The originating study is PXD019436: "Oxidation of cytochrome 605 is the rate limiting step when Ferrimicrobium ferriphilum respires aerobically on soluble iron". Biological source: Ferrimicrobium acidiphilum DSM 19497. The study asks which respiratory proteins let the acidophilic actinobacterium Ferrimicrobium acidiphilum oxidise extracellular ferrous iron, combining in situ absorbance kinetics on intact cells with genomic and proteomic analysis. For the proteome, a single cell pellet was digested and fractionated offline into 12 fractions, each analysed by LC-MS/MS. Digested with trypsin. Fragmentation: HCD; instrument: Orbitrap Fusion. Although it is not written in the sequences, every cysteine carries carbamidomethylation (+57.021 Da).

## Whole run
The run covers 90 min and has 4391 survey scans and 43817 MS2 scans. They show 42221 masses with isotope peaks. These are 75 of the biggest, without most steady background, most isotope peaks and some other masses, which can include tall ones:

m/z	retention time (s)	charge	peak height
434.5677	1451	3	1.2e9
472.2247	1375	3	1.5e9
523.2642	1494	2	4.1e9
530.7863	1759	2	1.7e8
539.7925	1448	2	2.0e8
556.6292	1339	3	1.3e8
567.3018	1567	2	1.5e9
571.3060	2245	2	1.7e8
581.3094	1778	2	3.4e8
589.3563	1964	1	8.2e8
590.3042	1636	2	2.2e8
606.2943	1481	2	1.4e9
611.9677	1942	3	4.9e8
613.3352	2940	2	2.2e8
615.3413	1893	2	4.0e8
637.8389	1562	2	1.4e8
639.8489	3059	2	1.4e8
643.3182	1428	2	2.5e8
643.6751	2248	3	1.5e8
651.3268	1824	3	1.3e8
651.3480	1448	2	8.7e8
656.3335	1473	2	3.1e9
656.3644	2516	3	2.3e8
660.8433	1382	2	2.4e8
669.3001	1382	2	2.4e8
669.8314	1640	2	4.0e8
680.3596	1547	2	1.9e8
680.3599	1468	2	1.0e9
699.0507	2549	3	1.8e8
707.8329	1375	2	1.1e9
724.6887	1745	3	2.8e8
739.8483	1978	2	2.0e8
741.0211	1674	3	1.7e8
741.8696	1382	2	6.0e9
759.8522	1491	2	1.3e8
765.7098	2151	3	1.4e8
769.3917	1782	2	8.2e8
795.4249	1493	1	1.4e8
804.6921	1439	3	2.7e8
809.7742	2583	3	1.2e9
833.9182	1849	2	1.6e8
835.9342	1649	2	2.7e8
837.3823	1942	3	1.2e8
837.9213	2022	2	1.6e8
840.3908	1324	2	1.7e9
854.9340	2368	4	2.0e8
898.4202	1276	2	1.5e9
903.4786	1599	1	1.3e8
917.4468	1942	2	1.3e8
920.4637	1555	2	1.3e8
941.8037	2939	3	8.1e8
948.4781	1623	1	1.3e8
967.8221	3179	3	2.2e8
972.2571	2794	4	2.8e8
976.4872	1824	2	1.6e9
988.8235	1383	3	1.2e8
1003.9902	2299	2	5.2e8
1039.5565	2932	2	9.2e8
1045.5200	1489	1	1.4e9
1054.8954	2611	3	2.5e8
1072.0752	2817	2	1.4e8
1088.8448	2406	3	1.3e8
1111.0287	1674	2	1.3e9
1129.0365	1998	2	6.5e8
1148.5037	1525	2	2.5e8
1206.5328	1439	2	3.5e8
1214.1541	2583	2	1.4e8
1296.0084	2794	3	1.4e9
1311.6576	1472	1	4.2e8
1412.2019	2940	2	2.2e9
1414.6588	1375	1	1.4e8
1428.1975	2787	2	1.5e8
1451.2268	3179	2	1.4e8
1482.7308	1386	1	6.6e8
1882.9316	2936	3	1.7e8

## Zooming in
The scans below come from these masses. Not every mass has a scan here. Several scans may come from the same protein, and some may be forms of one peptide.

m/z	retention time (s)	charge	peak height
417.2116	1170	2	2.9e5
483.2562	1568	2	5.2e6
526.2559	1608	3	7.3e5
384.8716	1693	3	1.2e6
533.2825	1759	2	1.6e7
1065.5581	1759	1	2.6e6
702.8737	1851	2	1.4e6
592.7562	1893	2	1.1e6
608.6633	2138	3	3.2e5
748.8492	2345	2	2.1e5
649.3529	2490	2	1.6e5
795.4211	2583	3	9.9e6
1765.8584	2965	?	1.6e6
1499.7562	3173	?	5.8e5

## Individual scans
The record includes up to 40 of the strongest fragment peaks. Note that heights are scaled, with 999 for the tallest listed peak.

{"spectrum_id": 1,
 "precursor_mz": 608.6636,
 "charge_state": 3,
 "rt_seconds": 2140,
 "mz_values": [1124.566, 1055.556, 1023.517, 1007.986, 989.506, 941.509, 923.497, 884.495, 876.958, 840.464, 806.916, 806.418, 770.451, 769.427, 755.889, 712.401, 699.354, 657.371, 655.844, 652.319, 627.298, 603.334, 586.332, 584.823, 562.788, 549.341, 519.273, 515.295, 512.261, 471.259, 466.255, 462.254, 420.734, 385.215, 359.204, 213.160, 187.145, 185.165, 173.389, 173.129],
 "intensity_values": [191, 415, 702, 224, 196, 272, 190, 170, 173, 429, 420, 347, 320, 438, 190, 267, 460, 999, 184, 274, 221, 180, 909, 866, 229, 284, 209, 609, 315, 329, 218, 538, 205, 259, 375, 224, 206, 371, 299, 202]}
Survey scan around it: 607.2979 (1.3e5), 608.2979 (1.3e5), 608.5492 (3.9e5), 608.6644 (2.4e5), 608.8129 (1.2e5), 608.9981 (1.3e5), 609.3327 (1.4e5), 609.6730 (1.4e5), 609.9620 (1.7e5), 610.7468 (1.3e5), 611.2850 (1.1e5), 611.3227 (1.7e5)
Interpretation: LVTLSSVTPWISNHGGR, good, 90%
Source protein: (S)-mandelate dehydrogenase (mdlB1, A0A0D8FUZ0)
Peak identities: a2 185.17, b2 213.16, y9^2 512.26, y10^2 562.79, y6 627.30, y12^2 655.84, y13^2 699.35, y14^2 755.89, y15^2 806.42, y15^2+i 806.92, y9 1023.52, y10 1124.57

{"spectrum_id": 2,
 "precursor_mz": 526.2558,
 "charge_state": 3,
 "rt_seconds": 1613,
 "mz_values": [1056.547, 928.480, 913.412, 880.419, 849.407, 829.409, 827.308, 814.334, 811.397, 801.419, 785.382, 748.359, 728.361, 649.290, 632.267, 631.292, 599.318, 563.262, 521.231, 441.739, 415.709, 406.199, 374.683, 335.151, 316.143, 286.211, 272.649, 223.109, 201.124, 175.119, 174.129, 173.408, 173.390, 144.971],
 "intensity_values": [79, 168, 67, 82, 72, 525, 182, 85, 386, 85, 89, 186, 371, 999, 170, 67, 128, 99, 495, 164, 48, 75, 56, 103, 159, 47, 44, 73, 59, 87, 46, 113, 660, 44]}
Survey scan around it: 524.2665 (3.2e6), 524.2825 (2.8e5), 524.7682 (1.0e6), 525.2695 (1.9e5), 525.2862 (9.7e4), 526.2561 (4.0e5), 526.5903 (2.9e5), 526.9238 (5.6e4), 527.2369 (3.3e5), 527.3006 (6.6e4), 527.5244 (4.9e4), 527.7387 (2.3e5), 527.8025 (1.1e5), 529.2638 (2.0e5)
Interpretation: ERLEAETVQWCR, firm, 99%
Source protein: 1,4-dihydroxy-2-naphthoyl-CoA synthase (menB1, A0A0D8FU93)
Peak identities: y1 175.12, int. TV 201.12, y2 335.15, y5^2 374.68, b7-H2O^2 406.20, y3 521.23, b5 599.32, y4-NH3 632.27, y4 649.29, b6 728.36, y5 748.36, a7 801.42, b7-H2O 811.40, b7 829.41, y6 849.41, b8 928.48

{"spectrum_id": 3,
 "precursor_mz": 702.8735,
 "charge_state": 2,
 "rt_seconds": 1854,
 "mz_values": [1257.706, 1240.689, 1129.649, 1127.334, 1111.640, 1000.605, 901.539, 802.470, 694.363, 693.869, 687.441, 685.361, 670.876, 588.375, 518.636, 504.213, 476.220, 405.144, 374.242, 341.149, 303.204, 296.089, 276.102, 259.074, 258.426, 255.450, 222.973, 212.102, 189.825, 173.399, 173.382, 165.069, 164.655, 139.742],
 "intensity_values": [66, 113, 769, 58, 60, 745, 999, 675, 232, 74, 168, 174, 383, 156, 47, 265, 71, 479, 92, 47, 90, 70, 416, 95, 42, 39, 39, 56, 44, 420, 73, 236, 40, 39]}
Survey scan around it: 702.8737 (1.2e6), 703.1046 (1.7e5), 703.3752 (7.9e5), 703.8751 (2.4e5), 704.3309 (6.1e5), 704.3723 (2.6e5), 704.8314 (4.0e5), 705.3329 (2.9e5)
Interpretation: M(ox)QEVVDVTIAGVK, firm, 99%
Source protein: Putative formate dehydrogenase (FEAC_13830, A0A0D8FUU6)
Peak identities: b2-CH4SO 212.10, b2-NH3 259.07, b2 276.10, y3 303.20, y4 374.24, b3 405.14, a4 476.22, b4 504.21, y6 588.38, precursor-CH4SO^2 670.88, y7 687.44, precursor-H2O^2 693.87, precursor-NH3^2 694.36, y8 802.47, y9 901.54, y10 1000.61, y11-H2O 1111.64, y11 1129.65, y12-NH3 1240.69, y12 1257.71

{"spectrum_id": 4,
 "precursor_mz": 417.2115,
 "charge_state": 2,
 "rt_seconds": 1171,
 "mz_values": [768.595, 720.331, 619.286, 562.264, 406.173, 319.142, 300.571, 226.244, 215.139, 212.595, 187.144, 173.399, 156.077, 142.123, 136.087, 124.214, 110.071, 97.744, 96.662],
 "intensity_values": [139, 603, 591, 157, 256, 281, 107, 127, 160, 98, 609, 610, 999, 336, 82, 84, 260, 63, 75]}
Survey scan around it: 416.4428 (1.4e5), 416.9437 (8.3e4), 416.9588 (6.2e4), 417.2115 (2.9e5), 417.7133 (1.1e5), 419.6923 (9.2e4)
Interpretation: ITGGVSYH, firm, 99%
Source protein: DUF1634 domain-containing protein (FEAC_19260, A0A0D8FT74)
Peak identities: H immonium 110.07, y1 156.08, a2 187.14, b2 215.14, y2 319.14, y3 406.17, y5 562.26, y6 619.29, y7 720.33

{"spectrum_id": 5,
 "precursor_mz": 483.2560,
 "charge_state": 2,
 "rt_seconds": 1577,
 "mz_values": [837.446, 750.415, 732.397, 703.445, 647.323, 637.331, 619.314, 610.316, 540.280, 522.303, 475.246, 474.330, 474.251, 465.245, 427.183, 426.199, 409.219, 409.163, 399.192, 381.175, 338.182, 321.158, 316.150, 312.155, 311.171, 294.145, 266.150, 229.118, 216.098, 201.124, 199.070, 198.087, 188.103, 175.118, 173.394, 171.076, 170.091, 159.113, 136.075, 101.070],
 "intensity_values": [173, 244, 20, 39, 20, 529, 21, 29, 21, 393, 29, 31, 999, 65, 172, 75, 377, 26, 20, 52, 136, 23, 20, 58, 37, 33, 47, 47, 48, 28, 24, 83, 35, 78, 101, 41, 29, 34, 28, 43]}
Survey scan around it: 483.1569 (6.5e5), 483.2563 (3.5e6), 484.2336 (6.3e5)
Interpretation: QSLDLAYR, firm, 99%
Source protein: Phospho-2-dehydro-3-deoxyheptonate aldolase (aroH1, A0A0D8FY20)
Peak identities: a1 101.07, Y immonium 136.08, y1 175.12, a2 188.10, b2-H2O 198.09, b2-NH3 199.07, int. SL 201.12, b2 216.10, int. LD 229.12, b3-H2O 311.17, b3-NH3 312.16, int. SLD 316.15, y2-NH3 321.16, y2 338.18, y3 409.22, b4-H2O 426.20, b4-NH3 427.18, precursor-H2O^2 474.25, y4 522.30, b6-H2O 610.32, y5-H2O 619.31, y5 637.33, y6-H2O 732.40, y6 750.42, y7 837.45

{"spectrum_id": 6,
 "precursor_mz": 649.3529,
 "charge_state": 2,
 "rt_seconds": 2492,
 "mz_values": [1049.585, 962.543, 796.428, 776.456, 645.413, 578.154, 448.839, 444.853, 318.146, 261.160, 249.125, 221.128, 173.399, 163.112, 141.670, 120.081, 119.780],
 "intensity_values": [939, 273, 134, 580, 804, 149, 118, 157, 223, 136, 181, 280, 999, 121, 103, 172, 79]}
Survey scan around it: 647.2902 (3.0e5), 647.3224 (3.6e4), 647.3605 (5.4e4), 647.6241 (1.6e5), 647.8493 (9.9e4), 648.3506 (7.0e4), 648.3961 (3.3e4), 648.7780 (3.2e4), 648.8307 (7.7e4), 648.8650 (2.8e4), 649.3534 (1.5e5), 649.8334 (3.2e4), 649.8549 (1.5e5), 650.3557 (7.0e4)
Interpretation: FTSSVMPFLLR, good, 90%
Source protein: Acrylyl-CoA reductase AcuI (acuI, A0A0D8FSF4)
Peak identities: F immonium 120.08, a2 221.13, b2 249.13, int. FL 261.16, b3-H2O 318.15, y5 645.41, y6 776.46, y8 962.54, y9 1049.59

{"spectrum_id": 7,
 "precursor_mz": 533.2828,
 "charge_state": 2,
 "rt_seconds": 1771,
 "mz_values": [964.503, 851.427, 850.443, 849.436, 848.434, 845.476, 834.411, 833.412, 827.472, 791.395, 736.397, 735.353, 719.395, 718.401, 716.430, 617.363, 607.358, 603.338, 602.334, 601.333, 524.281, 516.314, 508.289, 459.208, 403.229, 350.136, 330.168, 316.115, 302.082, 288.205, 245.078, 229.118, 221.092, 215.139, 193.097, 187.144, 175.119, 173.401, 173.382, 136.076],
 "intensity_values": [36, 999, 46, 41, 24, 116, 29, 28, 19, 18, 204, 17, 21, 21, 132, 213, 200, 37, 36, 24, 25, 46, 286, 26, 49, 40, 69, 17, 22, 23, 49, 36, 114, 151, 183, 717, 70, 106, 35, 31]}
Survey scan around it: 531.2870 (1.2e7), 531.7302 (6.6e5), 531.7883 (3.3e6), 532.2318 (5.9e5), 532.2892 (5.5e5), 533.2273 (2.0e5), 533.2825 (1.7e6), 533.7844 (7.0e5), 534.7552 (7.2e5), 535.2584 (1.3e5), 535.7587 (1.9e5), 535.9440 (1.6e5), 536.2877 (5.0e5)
Interpretation: TLDEVGYLR, firm, 99%
Source protein: Transcriptional repressor NrdR (nrdR, A0A0D8FWR1)
Peak identities: Y immonium 136.08, y1 175.12, a2 187.14, int. GY-CO 193.10, b2 215.14, int. GY 221.09, int. LD 229.12, int. DE 245.08, y2 288.21, b3 330.17, b4 459.21, y4 508.29, precursor-H2O^2 524.28, y5 607.36, y6 736.40, y7-H2O 833.41, y7-NH3 834.41, y7 851.43, y8 964.50

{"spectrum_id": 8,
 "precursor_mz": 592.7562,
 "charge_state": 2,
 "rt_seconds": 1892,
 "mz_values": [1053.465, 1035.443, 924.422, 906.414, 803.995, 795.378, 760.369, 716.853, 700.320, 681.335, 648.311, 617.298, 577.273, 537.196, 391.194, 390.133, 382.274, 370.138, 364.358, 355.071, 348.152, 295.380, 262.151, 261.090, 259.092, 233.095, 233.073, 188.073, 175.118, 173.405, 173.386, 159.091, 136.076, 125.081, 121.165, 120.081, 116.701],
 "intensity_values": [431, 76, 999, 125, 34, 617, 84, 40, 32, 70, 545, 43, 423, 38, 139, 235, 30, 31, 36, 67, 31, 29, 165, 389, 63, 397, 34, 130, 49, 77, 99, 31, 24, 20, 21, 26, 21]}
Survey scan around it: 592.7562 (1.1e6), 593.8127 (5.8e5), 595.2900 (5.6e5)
Interpretation: MEQ(deam)FAWESR, firm, 99%
Source protein: 1,4-dihydroxy-2-naphthoyl-CoA synthase (menB1, A0A0D8FU93)
Peak identities: F immonium 120.08, W immonium 159.09, y1 175.12, a2 233.10, int. EQ(deam) 259.09, b2 261.09, y2 262.15, b3 390.13, y3 391.19, b4 537.20, y4 577.27, y5 648.31, y6 795.38, y7-H2O 906.41, y7 924.42, y8 1053.47

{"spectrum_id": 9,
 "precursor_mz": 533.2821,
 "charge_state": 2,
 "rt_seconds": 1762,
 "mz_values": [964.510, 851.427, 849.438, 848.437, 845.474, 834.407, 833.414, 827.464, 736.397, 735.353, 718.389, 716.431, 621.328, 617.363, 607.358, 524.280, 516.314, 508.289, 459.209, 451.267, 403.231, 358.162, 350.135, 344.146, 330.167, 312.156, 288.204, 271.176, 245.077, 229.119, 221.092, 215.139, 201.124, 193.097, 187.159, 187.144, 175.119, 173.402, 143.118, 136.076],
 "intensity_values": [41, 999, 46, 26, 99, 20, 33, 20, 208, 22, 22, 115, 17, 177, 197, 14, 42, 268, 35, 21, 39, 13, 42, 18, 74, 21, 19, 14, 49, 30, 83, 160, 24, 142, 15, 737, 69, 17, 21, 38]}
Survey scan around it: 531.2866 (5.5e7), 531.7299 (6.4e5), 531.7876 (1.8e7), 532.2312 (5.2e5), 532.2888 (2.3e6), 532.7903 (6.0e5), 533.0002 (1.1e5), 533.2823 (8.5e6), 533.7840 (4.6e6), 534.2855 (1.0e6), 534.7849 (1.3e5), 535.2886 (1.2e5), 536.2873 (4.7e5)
Same precursor as scan 7 and at about the same time. Shared peaks include scan 7's b4, y1, y2, y4, y5, y6, y7 and y8.
Interpretation: TLDEVGYLR, firm, 99%
Source protein: Transcriptional repressor NrdR (nrdR, A0A0D8FWR1)
Peak identities: Y immonium 136.08, y1 175.12, a2 187.14, int. GY-CO 193.10, int. LD-CO 201.12, b2 215.14, int. GY 221.09, int. LD 229.12, int. DE 245.08, y2-NH3 271.18, y2 288.20, b3-H2O 312.16, b3 330.17, int. DEV 344.15, int. LDE 358.16, y3 451.27, b4 459.21, y4 508.29, precursor-H2O^2 524.28, y5 607.36, y6-H2O 718.39, y6 736.40, y7-H2O 833.41, y7-NH3 834.41, y7 851.43, y8 964.51

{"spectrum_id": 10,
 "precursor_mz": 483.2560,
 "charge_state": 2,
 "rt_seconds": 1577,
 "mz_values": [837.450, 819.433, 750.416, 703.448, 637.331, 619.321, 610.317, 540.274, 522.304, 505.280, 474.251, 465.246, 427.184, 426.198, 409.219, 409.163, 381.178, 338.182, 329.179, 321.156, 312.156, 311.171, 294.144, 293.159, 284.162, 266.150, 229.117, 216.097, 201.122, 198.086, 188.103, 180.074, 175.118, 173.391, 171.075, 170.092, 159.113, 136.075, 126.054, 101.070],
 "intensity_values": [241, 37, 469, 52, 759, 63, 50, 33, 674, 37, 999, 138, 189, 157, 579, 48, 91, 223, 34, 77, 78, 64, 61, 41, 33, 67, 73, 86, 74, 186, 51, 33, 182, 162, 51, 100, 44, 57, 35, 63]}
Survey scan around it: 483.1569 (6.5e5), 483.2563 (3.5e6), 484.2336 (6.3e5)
The same precursor as scan 5 and at about the same time. Recurring here: scan 5's b2, y1, y2, y3, y4, y5, y6 and y7.
Interpretation: QSLDLAYR, firm, 99%
Source protein: Phospho-2-dehydro-3-deoxyheptonate aldolase (aroH1, A0A0D8FY20)
Peak identities: a1 101.07, Y immonium 136.08, y1 175.12, a2 188.10, b2-H2O 198.09, int. SL 201.12, b2 216.10, int. LD 229.12, b3-H2O 311.17, b3-NH3 312.16, y2-NH3 321.16, b3 329.18, y2 338.18, y3 409.22, b4-H2O 426.20, b4-NH3 427.18, precursor-H2O^2 474.25, y4-NH3 505.28, y4 522.30, b6-H2O 610.32, y5-H2O 619.32, y5 637.33, y6 750.42, y7-H2O 819.43, y7 837.45

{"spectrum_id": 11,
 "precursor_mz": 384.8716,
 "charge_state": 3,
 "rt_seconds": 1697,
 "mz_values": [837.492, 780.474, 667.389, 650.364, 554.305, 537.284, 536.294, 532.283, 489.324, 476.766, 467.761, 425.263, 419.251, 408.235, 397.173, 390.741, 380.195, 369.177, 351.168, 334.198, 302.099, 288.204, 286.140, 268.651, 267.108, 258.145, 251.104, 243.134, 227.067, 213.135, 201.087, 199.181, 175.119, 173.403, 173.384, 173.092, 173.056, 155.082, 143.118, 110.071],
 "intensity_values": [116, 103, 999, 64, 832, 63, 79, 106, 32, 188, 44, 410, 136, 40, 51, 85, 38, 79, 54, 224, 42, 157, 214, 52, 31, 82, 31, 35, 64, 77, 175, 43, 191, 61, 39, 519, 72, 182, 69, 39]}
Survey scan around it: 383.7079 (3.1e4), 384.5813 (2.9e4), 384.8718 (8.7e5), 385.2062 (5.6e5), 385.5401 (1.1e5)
Interpretation: AEDGLLEHLR, firm, 99%
Source protein: Type III pantothenate kinase (coaX, A0A0D8FUN5)
Peak identities: H immonium 110.07, int. DG 173.06, a2 173.09, y1 175.12, b2 201.09, y3^2 213.14, int. LE 243.13, int. EH 267.11, y4-H2O^2 268.65, int. DGL 286.14, y2 288.20, int. EDG 302.10, y5^2 334.20, int. LEH 380.20, y6^2 390.74, y3-NH3 408.24, y7^2 419.25, y3 425.26, y8-H2O^2 467.76, y8^2 476.77, y9-H2O^2 532.28, y4-H2O 536.29, y4-NH3 537.28, y4 554.31, y5-NH3 650.36, y5 667.39, y6 780.47, y7 837.49

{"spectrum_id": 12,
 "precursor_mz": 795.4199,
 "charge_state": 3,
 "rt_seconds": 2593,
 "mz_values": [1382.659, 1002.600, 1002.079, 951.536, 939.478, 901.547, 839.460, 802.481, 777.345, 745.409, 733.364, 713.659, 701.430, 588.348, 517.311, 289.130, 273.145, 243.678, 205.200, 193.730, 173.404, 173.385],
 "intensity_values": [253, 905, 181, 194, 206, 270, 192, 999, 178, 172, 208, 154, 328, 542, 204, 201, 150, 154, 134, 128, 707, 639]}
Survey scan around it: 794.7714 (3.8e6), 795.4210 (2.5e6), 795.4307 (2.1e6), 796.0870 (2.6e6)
Interpretation: CKPPLELICDGVTVTLATQLR, good, 90%
Source protein: Putative dihydroneopterin aldolase (folB, A0A0D8FUL9)
Peak identities: b2 289.13, y4 517.31, y5 588.35, y6 701.43, b13-H2O^2 733.36, y7 802.48, y8 901.55, b8 951.54, y9 1002.60

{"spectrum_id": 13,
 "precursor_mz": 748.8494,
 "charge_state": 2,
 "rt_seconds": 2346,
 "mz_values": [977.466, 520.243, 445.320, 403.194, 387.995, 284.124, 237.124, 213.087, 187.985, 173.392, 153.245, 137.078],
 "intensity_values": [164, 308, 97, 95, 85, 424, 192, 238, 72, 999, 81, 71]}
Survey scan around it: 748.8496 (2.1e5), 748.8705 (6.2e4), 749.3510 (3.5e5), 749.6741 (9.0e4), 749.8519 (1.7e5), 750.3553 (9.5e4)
Interpretation: QVEEGASYIPDAFA, tentative, 60%; or something else, tentative, 40%
Source protein: Ribose-5-phosphate isomerase B (rpiB, A0A0D8FV44), if the peptide is right
Peak identities: y2 237.12, int. PDA 284.12, y5 520.24, b9 977.47

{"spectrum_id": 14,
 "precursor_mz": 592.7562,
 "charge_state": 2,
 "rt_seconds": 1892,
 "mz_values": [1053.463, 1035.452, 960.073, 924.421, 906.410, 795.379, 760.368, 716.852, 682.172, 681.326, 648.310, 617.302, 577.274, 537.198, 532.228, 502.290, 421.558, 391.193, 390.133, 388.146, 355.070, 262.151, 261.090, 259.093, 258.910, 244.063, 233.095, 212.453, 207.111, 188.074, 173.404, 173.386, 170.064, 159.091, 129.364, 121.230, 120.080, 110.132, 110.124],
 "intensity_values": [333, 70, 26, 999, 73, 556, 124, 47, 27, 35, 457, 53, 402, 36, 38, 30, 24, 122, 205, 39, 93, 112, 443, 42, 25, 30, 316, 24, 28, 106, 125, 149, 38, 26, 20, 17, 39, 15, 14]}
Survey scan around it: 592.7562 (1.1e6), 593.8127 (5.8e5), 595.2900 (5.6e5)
Same precursor as scan 8 and at about the same time. The peaks in common include scan 8's b4, y2, y3, y4, y5, y6, y7 and y8.
Interpretation: MEQ(deam)FAWESR, firm, 99%
Source protein: 1,4-dihydroxy-2-naphthoyl-CoA synthase (menB1, A0A0D8FU93)
Peak identities: F immonium 120.08, W immonium 159.09, a2 233.10, int. EQ(deam) 259.09, b2 261.09, y2 262.15, b3 390.13, y3 391.19, b4 537.20, y4 577.27, y5 648.31, y6 795.38, y7-H2O 906.41, y7 924.42, y8-H2O 1035.45, y8 1053.46

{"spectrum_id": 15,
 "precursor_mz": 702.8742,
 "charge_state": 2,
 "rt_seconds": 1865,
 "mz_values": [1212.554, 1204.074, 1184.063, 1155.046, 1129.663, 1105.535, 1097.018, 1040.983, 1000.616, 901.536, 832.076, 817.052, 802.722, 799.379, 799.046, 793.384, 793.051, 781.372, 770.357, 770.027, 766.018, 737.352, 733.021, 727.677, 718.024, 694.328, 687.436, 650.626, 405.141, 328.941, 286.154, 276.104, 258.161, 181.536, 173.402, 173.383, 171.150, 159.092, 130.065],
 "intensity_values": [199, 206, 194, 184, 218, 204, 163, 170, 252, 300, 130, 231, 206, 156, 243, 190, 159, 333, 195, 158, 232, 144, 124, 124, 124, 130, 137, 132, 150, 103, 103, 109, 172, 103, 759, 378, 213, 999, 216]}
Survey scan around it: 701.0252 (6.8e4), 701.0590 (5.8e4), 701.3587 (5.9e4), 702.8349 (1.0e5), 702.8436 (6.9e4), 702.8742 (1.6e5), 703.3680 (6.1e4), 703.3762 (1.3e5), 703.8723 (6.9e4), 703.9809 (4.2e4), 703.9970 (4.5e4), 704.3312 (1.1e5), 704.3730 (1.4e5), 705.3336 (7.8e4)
The same precursor as scan 3 and at about the same time. The peaks in common include scan 3's b2, b3, y7, y9, y10 and y11.
Interpretation: M(ox)QEVVDVTIAGVK, good, 90%
Source protein: Putative formate dehydrogenase (FEAC_13830, A0A0D8FUU6)
Peak identities: b2 276.10, b3 405.14, y7 687.44, b7-H2O 799.38, y9 901.54, y10 1000.62, y11 1129.66

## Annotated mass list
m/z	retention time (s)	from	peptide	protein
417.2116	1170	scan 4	ITGGVSYH	DUF1634 domain-containing protein (A0A0D8FT74)
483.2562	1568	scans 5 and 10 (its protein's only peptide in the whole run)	QSLDLAYR	aroH1 (rests on one peptide)
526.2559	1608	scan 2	ERLEAETVQWCR	menB1
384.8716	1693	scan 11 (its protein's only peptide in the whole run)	AEDGLLEHLR	coaX (rests on one peptide)
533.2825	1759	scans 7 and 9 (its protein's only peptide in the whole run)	TLDEVGYLR	nrdR (rests on one peptide)
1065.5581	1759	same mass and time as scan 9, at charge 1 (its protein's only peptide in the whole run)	TLDEVGYLR	nrdR (rests on one peptide)
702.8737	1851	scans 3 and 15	M(ox)QEVVDVTIAGVK	Putative formate dehydrogenase (A0A0D8FUU6)
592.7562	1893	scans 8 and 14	MEQ(deam)FAWESR	menB1
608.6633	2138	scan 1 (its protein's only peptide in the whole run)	LVTLSSVTPWISNHGGR	mdlB1 (rests on one peptide)
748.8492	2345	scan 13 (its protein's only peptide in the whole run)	QVEEGASYIPDAFA (uncertain)	rpiB, if the peptide is right (rests on one peptide)
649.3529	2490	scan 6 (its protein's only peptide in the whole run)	FTSSVMPFLLR	acuI (rests on one peptide)
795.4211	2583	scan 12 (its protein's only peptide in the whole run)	CKPPLELICDGVTVTLATQLR	folB (rests on one peptide)
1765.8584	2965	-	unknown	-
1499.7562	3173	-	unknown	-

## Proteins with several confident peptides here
- Scans 2, 8 and 14: 2 peptides of 1,4-dihydroxy-2-naphthoyl-CoA synthase (menB1, A0A0D8FU93). These scans cover residues 1-9 and 201-212 of its 278 residues.